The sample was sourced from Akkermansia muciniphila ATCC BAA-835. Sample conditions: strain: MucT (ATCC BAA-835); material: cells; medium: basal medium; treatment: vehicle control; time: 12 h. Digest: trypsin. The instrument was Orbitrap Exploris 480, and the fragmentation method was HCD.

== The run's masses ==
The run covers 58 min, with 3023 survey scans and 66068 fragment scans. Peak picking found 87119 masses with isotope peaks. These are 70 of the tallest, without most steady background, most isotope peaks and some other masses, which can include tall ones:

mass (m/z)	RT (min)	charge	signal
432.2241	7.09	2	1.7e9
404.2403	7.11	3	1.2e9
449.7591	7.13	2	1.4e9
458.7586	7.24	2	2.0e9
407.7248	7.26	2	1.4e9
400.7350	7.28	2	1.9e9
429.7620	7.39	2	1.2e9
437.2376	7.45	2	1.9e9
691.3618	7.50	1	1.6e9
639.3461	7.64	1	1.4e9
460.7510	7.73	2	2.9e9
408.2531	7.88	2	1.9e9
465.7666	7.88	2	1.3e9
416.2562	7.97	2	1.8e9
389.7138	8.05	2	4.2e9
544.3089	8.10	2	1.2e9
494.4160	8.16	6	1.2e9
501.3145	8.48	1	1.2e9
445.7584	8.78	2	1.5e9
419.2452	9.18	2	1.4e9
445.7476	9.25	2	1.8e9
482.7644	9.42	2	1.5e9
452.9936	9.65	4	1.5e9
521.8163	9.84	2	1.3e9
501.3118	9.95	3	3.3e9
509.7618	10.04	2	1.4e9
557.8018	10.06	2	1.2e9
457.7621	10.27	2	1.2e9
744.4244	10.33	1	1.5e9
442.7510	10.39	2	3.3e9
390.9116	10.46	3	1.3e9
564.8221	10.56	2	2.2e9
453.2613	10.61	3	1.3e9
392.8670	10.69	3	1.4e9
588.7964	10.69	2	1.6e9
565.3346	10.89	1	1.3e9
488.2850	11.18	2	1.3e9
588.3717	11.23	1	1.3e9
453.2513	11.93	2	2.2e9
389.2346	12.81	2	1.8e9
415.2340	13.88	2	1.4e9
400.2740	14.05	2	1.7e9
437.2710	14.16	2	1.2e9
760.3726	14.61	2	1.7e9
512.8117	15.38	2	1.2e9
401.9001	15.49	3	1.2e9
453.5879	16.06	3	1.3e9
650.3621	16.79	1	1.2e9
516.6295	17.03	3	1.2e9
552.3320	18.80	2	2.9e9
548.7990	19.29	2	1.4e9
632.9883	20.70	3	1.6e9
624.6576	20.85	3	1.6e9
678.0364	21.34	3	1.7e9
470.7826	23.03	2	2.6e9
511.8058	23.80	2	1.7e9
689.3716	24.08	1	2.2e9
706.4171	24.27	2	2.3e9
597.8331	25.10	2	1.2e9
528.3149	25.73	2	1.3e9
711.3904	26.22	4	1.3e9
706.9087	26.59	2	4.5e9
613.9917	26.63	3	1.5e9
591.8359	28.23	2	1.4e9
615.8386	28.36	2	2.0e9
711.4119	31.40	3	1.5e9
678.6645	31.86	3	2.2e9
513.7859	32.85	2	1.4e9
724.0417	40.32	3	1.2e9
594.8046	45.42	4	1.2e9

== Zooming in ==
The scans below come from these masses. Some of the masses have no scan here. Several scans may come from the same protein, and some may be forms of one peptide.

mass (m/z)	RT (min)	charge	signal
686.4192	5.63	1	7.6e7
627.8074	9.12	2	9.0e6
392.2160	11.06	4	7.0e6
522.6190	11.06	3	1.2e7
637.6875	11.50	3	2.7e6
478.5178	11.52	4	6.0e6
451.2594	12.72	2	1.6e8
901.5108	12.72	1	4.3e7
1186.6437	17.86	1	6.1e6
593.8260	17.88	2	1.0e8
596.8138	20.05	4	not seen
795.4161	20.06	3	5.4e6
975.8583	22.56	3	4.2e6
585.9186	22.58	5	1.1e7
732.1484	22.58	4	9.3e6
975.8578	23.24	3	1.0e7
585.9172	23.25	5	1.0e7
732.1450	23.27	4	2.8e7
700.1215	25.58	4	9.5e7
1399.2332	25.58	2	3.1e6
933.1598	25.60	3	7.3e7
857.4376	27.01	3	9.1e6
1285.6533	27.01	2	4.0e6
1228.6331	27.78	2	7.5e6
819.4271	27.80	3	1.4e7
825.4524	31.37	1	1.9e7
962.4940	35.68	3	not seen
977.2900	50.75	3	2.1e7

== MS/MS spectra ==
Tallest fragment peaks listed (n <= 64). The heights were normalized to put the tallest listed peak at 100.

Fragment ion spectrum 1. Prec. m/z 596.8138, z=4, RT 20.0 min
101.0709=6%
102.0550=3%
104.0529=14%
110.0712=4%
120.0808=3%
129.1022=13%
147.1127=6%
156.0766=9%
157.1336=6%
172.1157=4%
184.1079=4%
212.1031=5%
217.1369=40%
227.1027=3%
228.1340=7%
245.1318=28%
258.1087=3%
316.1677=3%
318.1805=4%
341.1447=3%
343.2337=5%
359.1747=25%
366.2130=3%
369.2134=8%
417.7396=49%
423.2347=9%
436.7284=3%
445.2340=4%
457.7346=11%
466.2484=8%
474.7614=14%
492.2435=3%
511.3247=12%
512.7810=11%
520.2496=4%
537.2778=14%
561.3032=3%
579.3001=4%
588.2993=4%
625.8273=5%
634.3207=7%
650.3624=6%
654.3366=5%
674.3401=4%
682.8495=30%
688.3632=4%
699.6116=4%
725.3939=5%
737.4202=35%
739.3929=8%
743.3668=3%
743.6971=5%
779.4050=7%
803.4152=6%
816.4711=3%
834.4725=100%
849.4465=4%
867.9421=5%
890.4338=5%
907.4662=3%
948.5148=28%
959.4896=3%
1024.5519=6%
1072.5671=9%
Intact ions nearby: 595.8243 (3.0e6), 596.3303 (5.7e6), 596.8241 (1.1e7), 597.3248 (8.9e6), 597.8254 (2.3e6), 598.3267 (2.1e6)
Labelled peaks: 156.08 is y1, 366.21 is y3, 423.23 is y4, 537.28 is y5, 650.36 is y6, 779.41 is y7, 907.47 is y8, 1024.55 is b9, 512.78 is b9 2+, 561.30 is b10 2+, 625.83 is b11 2+, 654.34 is b12 2+, 682.85 is b13 2+, 739.39 is b14 2+, 803.42 is b15 2+, 867.94 is b16 2+, 520.25 is y5-NH3, 890.43 is y8-NH3, 445.23 is y8-H2O 2+, 674.34 is b13-NH3 2+, 228.13 is int(GGI), 341.14 is int(NPE), 101.07 is imm. Q, 102.06 is imm. E, 110.07 is imm. H
Leading candidate: KAVRPTEQNPEGGIQEINGPIH - confident, 99%

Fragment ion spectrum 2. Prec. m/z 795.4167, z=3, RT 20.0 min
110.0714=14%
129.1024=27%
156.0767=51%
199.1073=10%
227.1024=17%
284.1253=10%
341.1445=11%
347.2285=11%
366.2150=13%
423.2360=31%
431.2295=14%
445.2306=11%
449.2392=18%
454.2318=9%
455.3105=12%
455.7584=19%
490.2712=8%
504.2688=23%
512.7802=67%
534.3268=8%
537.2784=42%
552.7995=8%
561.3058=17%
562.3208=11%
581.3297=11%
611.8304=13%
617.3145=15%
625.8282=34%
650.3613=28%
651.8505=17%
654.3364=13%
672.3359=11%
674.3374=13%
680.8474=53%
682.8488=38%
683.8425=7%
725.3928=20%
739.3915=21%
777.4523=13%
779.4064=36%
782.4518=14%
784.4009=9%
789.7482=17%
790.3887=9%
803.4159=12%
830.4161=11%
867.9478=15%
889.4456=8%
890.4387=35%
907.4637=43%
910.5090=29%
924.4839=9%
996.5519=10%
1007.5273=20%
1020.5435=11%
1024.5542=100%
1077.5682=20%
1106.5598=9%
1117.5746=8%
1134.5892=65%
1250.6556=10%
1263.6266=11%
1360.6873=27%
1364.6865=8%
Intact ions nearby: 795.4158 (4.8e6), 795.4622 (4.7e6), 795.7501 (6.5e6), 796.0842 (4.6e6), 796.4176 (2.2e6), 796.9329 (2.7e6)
The same neutral mass as scan 1, in a different charge state and at about the same time. Recurring here: that scan's b16 2+, y1, y3, y4, y5, y6, y7 and y8.
Labelled peaks: 156.08 is y1, 366.22 is y3, 423.24 is y4, 537.28 is y5, 650.36 is y6, 779.41 is y7, 907.46 is y8, 454.23 is y8 2+, 1020.54 is y9, 1077.57 is y10, 1134.59 is y11, 1263.63 is y12, 1360.69 is y13, 680.85 is y13 2+, 455.31 is b4, 782.45 is b7, 910.51 is b8, 455.76 is b8 2+, 1024.55 is b9, 512.78 is b9 2+, 561.31 is b10 2+, 1250.66 is b11, 625.83 is b11 2+, 654.34 is b12 2+, 1364.69 is b13, 682.85 is b13 2+, 739.39 is b14 2+, 803.42 is b15 2+, 867.95 is b16 2+, 924.48 is b17 2+, 889.45 is y8-H2O, 890.44 is y8-NH3, 445.23 is y8-H2O 2+, 672.34 is y13-NH3 2+, 1007.53 is b9-NH3, 504.27 is b9-NH3 2+, 552.80 is b10-NH3 2+, 617.31 is b11-NH3 2+, 674.34 is b13-NH3 2+, 996.55 is a9, 199.11 is int(PT), 227.10 is int(PE), 284.13 is int(PEG), 341.14 is int(NPE), 110.07 is imm. H
Leading candidate: KAVRPTEQNPEGGIQEINGPIH - confident, 99%

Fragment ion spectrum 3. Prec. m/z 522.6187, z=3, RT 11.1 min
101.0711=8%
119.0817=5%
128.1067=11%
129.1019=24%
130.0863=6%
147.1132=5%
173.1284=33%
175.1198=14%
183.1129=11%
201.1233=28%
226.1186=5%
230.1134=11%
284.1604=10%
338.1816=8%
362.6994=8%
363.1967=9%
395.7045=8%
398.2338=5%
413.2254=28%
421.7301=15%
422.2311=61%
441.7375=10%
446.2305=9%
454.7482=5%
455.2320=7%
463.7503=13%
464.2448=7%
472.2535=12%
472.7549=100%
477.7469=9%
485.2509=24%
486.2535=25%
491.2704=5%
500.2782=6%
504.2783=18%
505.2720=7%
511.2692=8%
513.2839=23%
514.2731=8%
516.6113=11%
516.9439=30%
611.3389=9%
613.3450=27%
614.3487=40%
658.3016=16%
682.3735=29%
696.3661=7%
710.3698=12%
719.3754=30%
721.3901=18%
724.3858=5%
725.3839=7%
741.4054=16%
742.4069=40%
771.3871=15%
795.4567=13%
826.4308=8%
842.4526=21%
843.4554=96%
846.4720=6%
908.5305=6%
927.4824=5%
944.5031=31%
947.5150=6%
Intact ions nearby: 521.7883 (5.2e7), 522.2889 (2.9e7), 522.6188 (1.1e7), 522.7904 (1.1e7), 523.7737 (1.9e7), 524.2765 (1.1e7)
Labelled peaks: 147.11 is y1, 611.34 is y5, 682.37 is y6, 795.46 is y7, 398.23 is y7 2+, 908.53 is y8, 719.38 is y13 2+, 658.30 is b6, 771.39 is b7, 710.37 is b13 2+, 129.10 is y1-H2O, 130.09 is y1-NH3, 516.61 is prec-H2O 3+, 516.94 is prec-NH3 3+
Leading candidate: KGDEVEIIAGRNHK - probable, 90%
Likely interfering peptide: VTTQKFYR/2 at m/z 521.79, with 175.12 is y1, 201.12 is b2, 338.18 is y2, 485.25 is y3, 613.35 is y4, 741.41 is y5, 842.45 is y6

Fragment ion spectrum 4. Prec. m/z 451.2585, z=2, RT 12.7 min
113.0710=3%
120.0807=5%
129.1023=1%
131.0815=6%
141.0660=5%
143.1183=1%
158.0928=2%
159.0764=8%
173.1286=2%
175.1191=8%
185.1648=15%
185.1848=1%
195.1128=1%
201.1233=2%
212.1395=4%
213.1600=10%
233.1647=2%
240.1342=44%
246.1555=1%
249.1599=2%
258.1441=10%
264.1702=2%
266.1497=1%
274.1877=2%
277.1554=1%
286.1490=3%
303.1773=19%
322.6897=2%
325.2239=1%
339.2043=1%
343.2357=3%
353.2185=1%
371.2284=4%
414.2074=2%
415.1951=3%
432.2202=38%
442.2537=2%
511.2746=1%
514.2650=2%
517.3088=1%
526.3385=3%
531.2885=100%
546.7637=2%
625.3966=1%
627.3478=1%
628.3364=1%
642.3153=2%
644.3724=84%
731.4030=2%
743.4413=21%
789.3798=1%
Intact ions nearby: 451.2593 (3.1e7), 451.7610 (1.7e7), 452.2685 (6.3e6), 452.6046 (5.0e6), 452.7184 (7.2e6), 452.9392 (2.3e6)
Labelled peaks: 175.12 is y1, 246.16 is y2, 303.18 is y3, 432.22 is y4, 531.29 is y5, 266.15 is y5 2+, 644.37 is y6, 322.69 is y6 2+, 743.44 is y7, 159.08 is b2, 258.14 is b3, 371.23 is b4, 158.09 is y1-NH3, 286.15 is y3-NH3, 414.21 is y4-H2O, 415.20 is y4-NH3, 514.27 is y5-NH3, 627.35 is y6-NH3, 141.07 is b2-H2O, 240.13 is b3-H2O, 353.22 is b4-H2O, 131.08 is a2, 343.24 is a4, 442.25 is prec-H2O 2+, 173.13 is int(TV-CO), 185.16 is int(VI-CO), 201.12 is int(TV), 213.16 is int(VI)
Leading candidate: GTVIVEGAR - confident, 99%

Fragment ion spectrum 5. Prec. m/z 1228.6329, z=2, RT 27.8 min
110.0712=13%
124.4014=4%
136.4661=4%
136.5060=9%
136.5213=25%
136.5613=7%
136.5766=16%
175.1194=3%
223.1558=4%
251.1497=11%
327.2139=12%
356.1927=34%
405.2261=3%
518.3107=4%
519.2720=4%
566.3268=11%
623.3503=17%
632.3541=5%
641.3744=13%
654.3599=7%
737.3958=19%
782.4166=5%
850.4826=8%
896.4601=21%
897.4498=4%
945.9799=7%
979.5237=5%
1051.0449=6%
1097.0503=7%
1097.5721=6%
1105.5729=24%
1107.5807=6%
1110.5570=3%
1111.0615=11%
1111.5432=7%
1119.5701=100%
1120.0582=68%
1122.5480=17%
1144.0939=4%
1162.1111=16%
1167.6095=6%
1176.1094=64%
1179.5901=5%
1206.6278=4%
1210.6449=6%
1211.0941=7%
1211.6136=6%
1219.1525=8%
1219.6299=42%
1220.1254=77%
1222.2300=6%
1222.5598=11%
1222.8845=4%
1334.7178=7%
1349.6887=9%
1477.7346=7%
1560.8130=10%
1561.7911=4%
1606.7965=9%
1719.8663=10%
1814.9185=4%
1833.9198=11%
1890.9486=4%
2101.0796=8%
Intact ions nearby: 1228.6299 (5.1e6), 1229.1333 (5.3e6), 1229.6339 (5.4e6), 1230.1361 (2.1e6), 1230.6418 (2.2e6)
Labelled peaks: 356.19 is y3, 566.33 is y5, 623.35 is y6, 737.40 is y7, 850.48 is y8, 979.52 is y9, 1107.58 is y10, 1334.72 is y13, 1560.81 is y15, 327.21 is b3, 654.36 is b6, 782.42 is b7, 896.46 is b8, 1122.55 is b10, 1179.59 is b11, 1349.69 is b13, 1477.73 is b14, 1606.80 is b15, 1719.87 is b16, 1833.92 is b17, 1890.95 is b18, 945.98 is b18 2+, 2101.08 is b20, 1051.04 is b20 2+, 1119.57 is b21 2+, 1176.11 is b22 2+, 1110.56 is b21-H2O 2+, 1111.06 is b21-NH3 2+, 1167.61 is b22-NH3 2+, 1219.63 is prec-H2O 2+, 1220.13 is prec-NH3 2+, 223.16 is int(IH-CO), 251.15 is int(IH), 405.23 is int(GPIH), 110.07 is imm. H
Leading candidate: AVRPTEQNPEGGIQEINGPIHIS - confident, 99%

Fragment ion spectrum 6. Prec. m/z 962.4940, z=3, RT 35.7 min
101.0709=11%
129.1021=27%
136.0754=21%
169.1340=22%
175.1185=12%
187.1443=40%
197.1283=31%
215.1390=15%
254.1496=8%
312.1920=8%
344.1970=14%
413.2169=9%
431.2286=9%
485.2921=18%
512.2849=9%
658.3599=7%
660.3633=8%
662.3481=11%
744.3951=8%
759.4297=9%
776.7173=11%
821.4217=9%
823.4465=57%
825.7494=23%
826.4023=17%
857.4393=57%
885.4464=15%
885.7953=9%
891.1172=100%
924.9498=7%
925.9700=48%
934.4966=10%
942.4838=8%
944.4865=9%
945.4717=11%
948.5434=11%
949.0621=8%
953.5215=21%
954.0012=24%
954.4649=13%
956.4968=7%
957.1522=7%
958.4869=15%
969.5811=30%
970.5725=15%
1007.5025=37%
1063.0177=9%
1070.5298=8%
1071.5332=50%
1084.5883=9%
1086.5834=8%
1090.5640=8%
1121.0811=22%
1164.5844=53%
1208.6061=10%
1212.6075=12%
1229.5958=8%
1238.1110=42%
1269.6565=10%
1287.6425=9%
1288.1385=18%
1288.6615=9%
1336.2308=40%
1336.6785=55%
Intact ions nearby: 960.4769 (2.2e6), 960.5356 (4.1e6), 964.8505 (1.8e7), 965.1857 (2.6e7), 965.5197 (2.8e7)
Labelled peaks: 175.12 is y1, 823.45 is y6, 744.40 is y13 2+, 857.44 is y15 2+, 925.97 is y16 2+, 1007.50 is y17 2+, 1071.53 is y18 2+, 1121.08 is y19 2+, 1164.58 is y20 2+, 1238.11 is y21 2+, 1287.64 is y22 2+, 891.12 is y23 3+, 215.14 is b2, 312.19 is b3, 1269.66 is b11, 1063.02 is y18-NH3 2+, 1229.60 is y21-NH3 2+, 197.13 is b2-H2O, 187.14 is a2, 956.50 is prec-H2O 3+, 344.20 is int(PVF), 431.23 is int(PVFS), 658.36 is int(PVFSVQ), 101.07 is imm. Q, 136.08 is imm. Y, 1288.14 is y22 2+ isotope
Leading candidate: TLPVFSVQYHPEAAPGPRDPQYLFR - confident, 99%

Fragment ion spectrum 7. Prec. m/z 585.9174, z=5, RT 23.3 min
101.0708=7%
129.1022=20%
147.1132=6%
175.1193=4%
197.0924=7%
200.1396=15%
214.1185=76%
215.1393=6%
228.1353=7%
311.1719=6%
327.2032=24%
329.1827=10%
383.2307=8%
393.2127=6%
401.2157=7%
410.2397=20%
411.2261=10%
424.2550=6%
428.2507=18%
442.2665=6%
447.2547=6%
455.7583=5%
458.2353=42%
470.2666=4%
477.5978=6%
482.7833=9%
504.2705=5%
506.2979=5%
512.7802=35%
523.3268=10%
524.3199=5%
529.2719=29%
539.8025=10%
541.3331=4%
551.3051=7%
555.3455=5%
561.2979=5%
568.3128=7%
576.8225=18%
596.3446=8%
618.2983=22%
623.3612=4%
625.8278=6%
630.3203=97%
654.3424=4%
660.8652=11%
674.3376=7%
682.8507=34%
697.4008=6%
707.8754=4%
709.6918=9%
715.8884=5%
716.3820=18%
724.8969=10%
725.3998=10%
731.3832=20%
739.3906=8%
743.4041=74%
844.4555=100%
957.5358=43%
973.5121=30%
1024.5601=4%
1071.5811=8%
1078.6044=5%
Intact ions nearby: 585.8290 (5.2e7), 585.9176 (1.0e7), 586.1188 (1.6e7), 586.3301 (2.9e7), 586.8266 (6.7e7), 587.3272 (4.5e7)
Relative to scan 2, the neutral mass is about 541.32 Da heavier. Recurring here: scan 2's b8 2+, b9, b9 2+, b10 2+, b11 2+, b12 2+, b13 2+ and b14 2+. Moved by the same mass, divided by the ion's charge: scan 2's y1 to 697.40 (y6 here), y5 to 1078.60 (y10 here), y8 2+ to 724.90 (y13 2+ here).
Labelled peaks: 147.11 is y1, 447.25 is y4, 697.40 is y6, 482.78 is y9 2+, 1078.60 is y10, 539.80 is y10 2+, 596.34 is y11 2+, 660.87 is y12 2+, 724.90 is y13 2+, 200.14 is b2, 327.20 is b6 2+, 455.76 is b8 2+, 1024.56 is b9, 512.78 is b9 2+, 561.30 is b10 2+, 625.83 is b11 2+, 654.34 is b12 2+, 682.85 is b13 2+, 739.39 is b14 2+, 129.10 is y1-H2O, 715.89 is y13-H2O 2+, 716.38 is y13-NH3 2+, 504.27 is b9-NH3 2+, 674.34 is b13-NH3 2+, 228.14 is int(GGI), 101.07 is imm. Q, 725.40 is y13 2+ isotope
Leading candidate: KAVRPTEQNPEGGIQEINGPIHISNVK - confident, 99%
Likely interfering peptide: VNLTITAGPER/2 at m/z 585.83, with 175.12 is y1, 214.12 is b2, 401.22 is y3, 428.25 is b4, 458.24 is y4, 529.27 is y5, 541.33 is b5, 630.32 is y6, 743.40 is y7, 844.46 is y8, 957.54 is y9, 1071.58 is y10

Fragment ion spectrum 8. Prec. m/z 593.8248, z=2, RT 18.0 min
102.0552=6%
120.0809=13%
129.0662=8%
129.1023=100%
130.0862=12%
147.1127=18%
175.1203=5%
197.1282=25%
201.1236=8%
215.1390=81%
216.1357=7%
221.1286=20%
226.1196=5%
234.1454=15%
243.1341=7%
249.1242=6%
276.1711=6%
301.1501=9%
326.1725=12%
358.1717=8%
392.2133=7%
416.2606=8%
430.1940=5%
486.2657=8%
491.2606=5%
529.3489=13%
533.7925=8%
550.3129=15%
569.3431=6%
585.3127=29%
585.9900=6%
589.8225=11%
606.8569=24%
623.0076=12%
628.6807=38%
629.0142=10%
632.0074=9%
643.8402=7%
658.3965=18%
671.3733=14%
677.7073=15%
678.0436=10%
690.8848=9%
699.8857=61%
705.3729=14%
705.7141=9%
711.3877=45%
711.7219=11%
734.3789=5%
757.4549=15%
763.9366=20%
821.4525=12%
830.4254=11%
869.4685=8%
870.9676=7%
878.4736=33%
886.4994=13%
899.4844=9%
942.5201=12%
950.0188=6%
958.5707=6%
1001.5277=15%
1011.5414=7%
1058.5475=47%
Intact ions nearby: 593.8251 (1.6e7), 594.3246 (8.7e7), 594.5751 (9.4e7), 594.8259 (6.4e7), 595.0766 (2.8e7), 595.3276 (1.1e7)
Labelled peaks: 175.12 is y1, 416.26 is y4, 529.35 is y5, 658.40 is y6, 757.45 is y7, 886.50 is y8, 1001.53 is y9, 1058.55 is y10, 301.15 is b3, 430.19 is b4, 869.47 is y8-NH3, 585.31 is prec-NH3 2+, 102.06 is imm. E
Leading candidate: KGDEVEIIAGR - confident, 99%

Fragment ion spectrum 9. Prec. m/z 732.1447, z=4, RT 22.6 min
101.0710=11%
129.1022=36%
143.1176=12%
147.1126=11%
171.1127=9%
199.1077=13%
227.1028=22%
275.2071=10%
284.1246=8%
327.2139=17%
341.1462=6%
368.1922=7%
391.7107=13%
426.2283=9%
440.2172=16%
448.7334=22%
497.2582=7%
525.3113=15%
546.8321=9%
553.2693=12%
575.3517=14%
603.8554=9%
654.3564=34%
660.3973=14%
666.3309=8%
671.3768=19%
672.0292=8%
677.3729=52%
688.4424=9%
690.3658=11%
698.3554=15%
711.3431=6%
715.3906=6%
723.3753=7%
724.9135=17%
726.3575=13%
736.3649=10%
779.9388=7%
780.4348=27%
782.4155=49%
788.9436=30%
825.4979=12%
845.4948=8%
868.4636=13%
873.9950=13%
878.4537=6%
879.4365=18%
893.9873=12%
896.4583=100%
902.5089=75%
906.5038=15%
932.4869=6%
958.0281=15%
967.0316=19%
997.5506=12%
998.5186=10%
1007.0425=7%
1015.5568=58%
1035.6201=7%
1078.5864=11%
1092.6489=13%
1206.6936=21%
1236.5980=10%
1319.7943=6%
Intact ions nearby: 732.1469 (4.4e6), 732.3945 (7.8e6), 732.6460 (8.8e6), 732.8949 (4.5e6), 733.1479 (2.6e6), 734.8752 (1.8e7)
Relative to scan 5, the neutral mass is about 469.30 Da heavier. The peaks in common include that scan's b3, b6, b7 and b8. Moved by the same mass: scan 5's y3 to 825.50 (y7 here), y5 to 1035.62 (y9 here), y6 to 1092.65 (y10 here), y7 to 1206.69 (y11 here), y8 to 1319.79 (y12 here).
Labelled peaks: 147.11 is y1, 275.21 is y2, 575.35 is y5, 688.44 is y6, 825.50 is y7, 1035.62 is y9, 1092.65 is y10, 546.83 is y10 2+, 1206.69 is y11, 603.86 is y11 2+, 1319.79 is y12, 660.40 is y12 2+, 724.91 is y13 2+, 788.94 is y14 2+, 845.49 is y15 2+, 874.00 is y16 2+, 902.51 is y17 2+, 967.03 is y18 2+, 1015.56 is y19 2+, 677.37 is y19 3+, 715.39 is y20 3+, 171.11 is b2, 327.21 is b3, 525.31 is b5, 654.36 is b6, 782.42 is b7, 391.71 is b7 2+, 896.46 is b8, 448.73 is b8 2+, 497.26 is b9 2+, 1236.60 is b12, 129.10 is y1-H2O, 779.94 is y14-H2O 2+, 780.43 is y14-NH3 2+, 893.99 is y17-NH3 2+, 958.03 is y18-H2O 2+, 1007.04 is y19-NH3 2+, 878.45 is b8-H2O, 879.44 is b8-NH3, 440.22 is b8-NH3 2+, 553.27 is b10-NH3 2+, 666.33 is b13-H2O 2+, 143.12 is a2, 868.46 is a8, 199.11 is int(PT), 227.10 is int(PE), 284.12 is int(PEG), 341.15 is int(NPE), 101.07 is imm. Q
Leading candidate: AVRPTEQNPEGGIQEINGPIHISNVKK - confident, 99%

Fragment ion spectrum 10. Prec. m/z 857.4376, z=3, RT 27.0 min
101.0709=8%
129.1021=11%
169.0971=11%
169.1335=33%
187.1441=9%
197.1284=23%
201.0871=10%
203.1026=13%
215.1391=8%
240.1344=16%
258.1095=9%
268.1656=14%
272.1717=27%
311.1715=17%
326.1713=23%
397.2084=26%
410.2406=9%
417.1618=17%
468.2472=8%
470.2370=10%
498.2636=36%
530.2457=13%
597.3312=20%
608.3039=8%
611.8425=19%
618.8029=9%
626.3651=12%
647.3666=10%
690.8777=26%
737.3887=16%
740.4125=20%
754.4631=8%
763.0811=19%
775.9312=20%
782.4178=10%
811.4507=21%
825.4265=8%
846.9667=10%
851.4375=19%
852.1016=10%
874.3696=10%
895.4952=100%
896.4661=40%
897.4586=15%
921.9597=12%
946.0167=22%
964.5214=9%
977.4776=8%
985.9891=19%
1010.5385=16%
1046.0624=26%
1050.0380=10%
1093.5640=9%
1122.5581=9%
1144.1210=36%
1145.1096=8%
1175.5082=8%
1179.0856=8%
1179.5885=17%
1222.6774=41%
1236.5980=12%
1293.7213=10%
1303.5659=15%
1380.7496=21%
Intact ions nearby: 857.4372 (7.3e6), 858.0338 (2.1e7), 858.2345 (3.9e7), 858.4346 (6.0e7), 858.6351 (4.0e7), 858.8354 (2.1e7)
Against scan 5, the neutral mass is about 114.04 Da heavier. Shared peaks include that scan's b7, b8 and b10. Shifted by that mass: that scan's y3 to 470.24 (y4 here), y6 to 737.39 (y7 here), y7 to 851.44 (y8 here), y8 to 964.52 (y9 here), y9 to 1093.56 (y10 here).
Labelled peaks: 470.24 is y4, 737.39 is y7, 851.44 is y8, 964.52 is y9, 1093.56 is y10, 782.42 is b7, 896.47 is b8, 1122.56 is b10, 1236.60 is b12, 618.80 is b12 2+, 985.99 is b19-NH3 2+, 101.07 is imm. Q
Leading candidate: AVRPTEQNPEGGIQEINGPIHISN - probable, 90%

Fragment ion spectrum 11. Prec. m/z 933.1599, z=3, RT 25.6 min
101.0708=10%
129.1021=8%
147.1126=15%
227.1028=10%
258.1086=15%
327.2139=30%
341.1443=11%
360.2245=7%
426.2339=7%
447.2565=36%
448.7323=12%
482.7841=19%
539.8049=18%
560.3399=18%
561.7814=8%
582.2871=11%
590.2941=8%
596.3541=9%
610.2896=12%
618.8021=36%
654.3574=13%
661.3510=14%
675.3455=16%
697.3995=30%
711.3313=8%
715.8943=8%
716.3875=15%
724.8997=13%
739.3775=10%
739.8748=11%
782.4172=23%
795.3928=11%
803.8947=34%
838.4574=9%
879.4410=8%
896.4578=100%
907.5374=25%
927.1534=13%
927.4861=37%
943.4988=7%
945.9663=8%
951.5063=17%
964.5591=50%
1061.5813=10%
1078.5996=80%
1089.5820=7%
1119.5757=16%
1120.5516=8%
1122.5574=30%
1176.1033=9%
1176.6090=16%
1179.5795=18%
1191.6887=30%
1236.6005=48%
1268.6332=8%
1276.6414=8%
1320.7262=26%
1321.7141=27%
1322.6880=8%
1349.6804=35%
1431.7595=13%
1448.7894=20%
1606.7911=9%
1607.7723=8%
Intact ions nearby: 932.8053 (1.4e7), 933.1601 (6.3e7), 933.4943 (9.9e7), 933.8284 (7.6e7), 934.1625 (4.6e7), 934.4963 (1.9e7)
Compared with scan 9, the neutral mass is about 128.09 Da lighter. Recurring here: that scan's b3, b6, b7, b8, b8 2+, b12 and y1. Shifted by that mass: that scan's y5 to 447.26 (y4 here), y6 to 560.34 (y5 here), y7 to 697.40 (y6 here), y9 to 907.54 (y8 here), y10 to 964.56 (y9 here).
Labelled peaks: 147.11 is y1, 360.22 is y3, 447.26 is y4, 560.34 is y5, 697.40 is y6, 907.54 is y8, 964.56 is y9, 482.78 is y9 2+, 1078.60 is y10, 539.80 is y10 2+, 1191.69 is y11, 596.35 is y11 2+, 1320.73 is y12, 1448.79 is y13, 724.90 is y13 2+, 838.46 is y16 2+, 951.51 is y18 2+, 327.21 is b3, 654.36 is b6, 782.42 is b7, 896.46 is b8, 448.73 is b8 2+, 1122.56 is b10, 561.78 is b10 2+, 1179.58 is b11, 590.29 is b11 2+, 1236.60 is b12, 618.80 is b12 2+, 1349.68 is b13, 675.35 is b13 2+, 739.38 is b14 2+, 1606.79 is b15, 803.89 is b15 2+, 945.97 is b18 2+, 1119.58 is b21 2+, 1176.10 is b22 2+, 1276.64 is b24 2+, 129.10 is y1-H2O, 1061.58 is y10-NH3, 1431.76 is y13-NH3, 715.89 is y13-H2O 2+, 716.39 is y13-NH3 2+, 879.44 is b8-NH3, 610.29 is b12-NH3 2+, 927.15 is prec-H2O 3+, 927.49 is prec-NH3 3+, 227.10 is int(PE), 258.11 is int(EQ), 341.14 is int(NPE), 582.29 is int(PEGGIQ), 101.07 is imm. Q, 739.87 is b14 2+ isotope, 1176.61 is b22 2+ isotope
Leading candidate: AVRPTEQNPEGGIQEINGPIHISNVK - confident, 99%

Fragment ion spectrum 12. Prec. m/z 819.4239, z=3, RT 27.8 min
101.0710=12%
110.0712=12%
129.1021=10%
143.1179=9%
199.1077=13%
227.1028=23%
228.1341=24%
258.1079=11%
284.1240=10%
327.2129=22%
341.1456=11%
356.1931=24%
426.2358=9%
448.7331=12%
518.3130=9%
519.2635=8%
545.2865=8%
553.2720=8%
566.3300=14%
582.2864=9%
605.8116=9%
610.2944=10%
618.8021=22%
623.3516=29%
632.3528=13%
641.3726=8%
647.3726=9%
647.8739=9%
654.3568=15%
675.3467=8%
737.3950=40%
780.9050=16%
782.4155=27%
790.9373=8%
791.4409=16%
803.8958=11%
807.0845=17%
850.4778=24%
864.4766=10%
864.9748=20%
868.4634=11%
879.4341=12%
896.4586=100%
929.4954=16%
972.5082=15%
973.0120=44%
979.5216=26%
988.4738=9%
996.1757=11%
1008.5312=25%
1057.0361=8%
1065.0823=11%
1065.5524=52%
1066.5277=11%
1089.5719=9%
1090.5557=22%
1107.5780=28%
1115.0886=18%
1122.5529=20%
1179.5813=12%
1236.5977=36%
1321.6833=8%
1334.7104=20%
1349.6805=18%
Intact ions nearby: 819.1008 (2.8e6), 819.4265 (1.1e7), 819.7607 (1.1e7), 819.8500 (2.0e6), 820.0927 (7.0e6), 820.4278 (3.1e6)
The same neutral mass as scan 5, at another charge and at about the same time. The peaks in common include that scan's y3, y5, y6, y7, y8, y9, y10 and y13.
Labelled peaks: 356.19 is y3, 566.33 is y5, 623.35 is y6, 737.40 is y7, 850.48 is y8, 979.52 is y9, 1107.58 is y10, 1334.71 is y13, 780.91 is y15 2+, 327.21 is b3, 654.36 is b6, 782.42 is b7, 896.46 is b8, 448.73 is b8 2+, 1122.55 is b10, 1179.58 is b11, 1236.60 is b12, 618.80 is b12 2+, 1349.68 is b13, 675.35 is b13 2+, 803.90 is b15 2+, 1089.57 is y10-H2O, 1090.56 is y10-NH3, 545.29 is y10-H2O 2+, 879.43 is b8-NH3, 553.27 is b10-NH3 2+, 610.29 is b12-NH3 2+, 143.12 is a2, 868.46 is a8, 1321.68 is a13, 199.11 is int(PT), 227.10 is int(PE), 228.13 is int(IN), 258.11 is int(EQ), 284.12 is int(PEG), 341.15 is int(NPE), 582.29 is int(PEGGIQ), 101.07 is imm. Q, 110.07 is imm. H
Leading candidate: AVRPTEQNPEGGIQEINGPIHIS - confident, 99%

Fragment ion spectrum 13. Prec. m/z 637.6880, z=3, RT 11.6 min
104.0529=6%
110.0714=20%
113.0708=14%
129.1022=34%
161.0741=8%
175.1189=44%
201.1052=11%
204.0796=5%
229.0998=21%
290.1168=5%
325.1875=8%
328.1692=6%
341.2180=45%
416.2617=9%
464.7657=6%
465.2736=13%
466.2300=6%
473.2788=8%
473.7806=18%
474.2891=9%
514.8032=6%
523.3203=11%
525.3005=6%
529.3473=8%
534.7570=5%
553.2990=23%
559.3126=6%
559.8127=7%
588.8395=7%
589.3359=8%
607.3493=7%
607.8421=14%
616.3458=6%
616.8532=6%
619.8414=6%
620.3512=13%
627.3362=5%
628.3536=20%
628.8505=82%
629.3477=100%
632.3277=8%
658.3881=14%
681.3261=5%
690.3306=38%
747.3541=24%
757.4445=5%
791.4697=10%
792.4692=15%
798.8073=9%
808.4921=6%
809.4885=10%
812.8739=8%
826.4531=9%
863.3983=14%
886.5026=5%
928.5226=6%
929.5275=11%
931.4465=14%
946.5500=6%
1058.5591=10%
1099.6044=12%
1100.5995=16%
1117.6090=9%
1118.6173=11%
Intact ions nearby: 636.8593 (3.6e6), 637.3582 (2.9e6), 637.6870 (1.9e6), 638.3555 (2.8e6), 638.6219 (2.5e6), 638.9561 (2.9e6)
Relative to scan 8, the neutral mass is about 724.41 Da heavier. Recurring here: scan 8's y1, y4, y5, y6, y7, y8 and y10.
Labelled peaks: 175.12 is y1, 416.26 is y4, 529.35 is y5, 658.39 is y6, 757.44 is y7, 886.50 is y8, 1058.56 is y10, 826.45 is y15 2+, 627.34 is b11 2+, 104.05 is imm. M, 110.07 is imm. H
Leading candidate: MKTHVKKGDEVEIIAGR - probable, 90%

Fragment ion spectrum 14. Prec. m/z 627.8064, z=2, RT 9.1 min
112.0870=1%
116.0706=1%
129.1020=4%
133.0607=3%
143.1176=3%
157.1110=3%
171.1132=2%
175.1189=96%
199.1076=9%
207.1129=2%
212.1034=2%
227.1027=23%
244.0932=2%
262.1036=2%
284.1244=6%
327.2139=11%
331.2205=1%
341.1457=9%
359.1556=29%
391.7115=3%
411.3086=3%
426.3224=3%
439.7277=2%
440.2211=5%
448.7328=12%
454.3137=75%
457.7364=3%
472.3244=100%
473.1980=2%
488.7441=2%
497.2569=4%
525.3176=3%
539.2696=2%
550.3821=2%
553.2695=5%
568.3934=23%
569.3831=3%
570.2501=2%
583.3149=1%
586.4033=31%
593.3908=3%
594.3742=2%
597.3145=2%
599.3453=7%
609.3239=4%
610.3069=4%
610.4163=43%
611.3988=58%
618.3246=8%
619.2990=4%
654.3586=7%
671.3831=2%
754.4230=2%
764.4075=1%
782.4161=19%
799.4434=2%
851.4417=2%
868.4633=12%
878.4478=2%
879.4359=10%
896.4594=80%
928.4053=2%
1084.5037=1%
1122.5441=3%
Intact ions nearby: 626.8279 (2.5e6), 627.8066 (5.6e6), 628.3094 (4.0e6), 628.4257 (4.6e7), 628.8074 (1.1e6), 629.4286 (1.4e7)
Compared with scan 12, this peptide measures about 1201.65 Da lighter. Shared peaks include that scan's b3, b6, b7, b8, b8 2+ and b10. Shifted by that mass: that scan's y13 to 133.06 (y2 here).
Labelled peaks: 133.06 is y2, 262.10 is y3, 359.16 is y4, 473.20 is y5, 928.41 is y9, 1084.50 is y10, 171.11 is b2, 327.21 is b3, 525.32 is b5, 654.36 is b6, 782.42 is b7, 391.71 is b7 2+, 896.46 is b8, 448.73 is b8 2+, 497.26 is b9 2+, 1122.54 is b10, 244.09 is y3-H2O, 341.15 is y4-H2O, 764.41 is b7-H2O, 878.45 is b8-H2O, 879.44 is b8-NH3, 439.73 is b8-H2O 2+, 440.22 is b8-NH3 2+, 488.74 is b9-NH3 2+, 553.27 is b10-NH3 2+, 143.12 is a2, 754.42 is a7, 868.46 is a8, 619.30 is prec-NH3 2+, 284.12 is int(PEG), 570.25 is int(PTEQN), 112.09 is imm. R-NH3
Leading candidate: AVRPTEQNPEGG - confident, 99%

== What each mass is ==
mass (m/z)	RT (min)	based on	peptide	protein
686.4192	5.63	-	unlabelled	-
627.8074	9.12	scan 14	AVRPTEQNPEGG	rplX
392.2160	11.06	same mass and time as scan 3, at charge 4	KGDEVEIIAGRNHK	rplX
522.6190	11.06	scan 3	KGDEVEIIAGRNHK	rplX
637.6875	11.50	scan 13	MKTHVKKGDEVEIIAGR	rplX
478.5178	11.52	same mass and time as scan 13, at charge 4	MKTHVKKGDEVEIIAGR	rplX
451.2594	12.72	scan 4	GTVIVEGAR	rplX
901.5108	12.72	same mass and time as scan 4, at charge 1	GTVIVEGAR	rplX
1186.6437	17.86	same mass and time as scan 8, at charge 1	KGDEVEIIAGR	rplX
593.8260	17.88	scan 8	KGDEVEIIAGR	rplX
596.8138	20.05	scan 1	KAVRPTEQNPEGGIQEINGPIH	rplX
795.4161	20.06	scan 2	KAVRPTEQNPEGGIQEINGPIH	rplX
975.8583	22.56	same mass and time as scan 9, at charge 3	AVRPTEQNPEGGIQEINGPIHISNVKK	rplX
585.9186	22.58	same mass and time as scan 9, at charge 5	AVRPTEQNPEGGIQEINGPIHISNVKK	rplX
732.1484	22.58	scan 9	AVRPTEQNPEGGIQEINGPIHISNVKK	rplX
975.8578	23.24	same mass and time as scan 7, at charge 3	KAVRPTEQNPEGGIQEINGPIHISNVK	rplX
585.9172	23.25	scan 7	KAVRPTEQNPEGGIQEINGPIHISNVK	rplX
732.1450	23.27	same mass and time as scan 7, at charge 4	KAVRPTEQNPEGGIQEINGPIHISNVK	rplX
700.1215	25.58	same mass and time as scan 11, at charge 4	AVRPTEQNPEGGIQEINGPIHISNVK	rplX
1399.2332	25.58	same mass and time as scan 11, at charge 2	AVRPTEQNPEGGIQEINGPIHISNVK	rplX
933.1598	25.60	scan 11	AVRPTEQNPEGGIQEINGPIHISNVK	rplX
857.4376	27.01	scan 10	AVRPTEQNPEGGIQEINGPIHISN	rplX
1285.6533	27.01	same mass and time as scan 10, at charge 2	AVRPTEQNPEGGIQEINGPIHISN	rplX
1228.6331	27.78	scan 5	AVRPTEQNPEGGIQEINGPIHIS	rplX
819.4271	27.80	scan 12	AVRPTEQNPEGGIQEINGPIHIS	rplX
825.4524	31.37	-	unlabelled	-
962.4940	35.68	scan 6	TLPVFSVQYHPEAAPGPRDPQYLFR	carA
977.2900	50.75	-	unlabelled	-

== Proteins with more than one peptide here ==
- Scans 1, 2, 3, 4, 5, 7, 8, 9, 10, 11, 12, 13 and 14: 11 peptides of Large ribosomal subunit protein uL24 (rplX, B2UQM2). These scans cover residues 1-20, 34-42 and 46-73 of its 75 residues.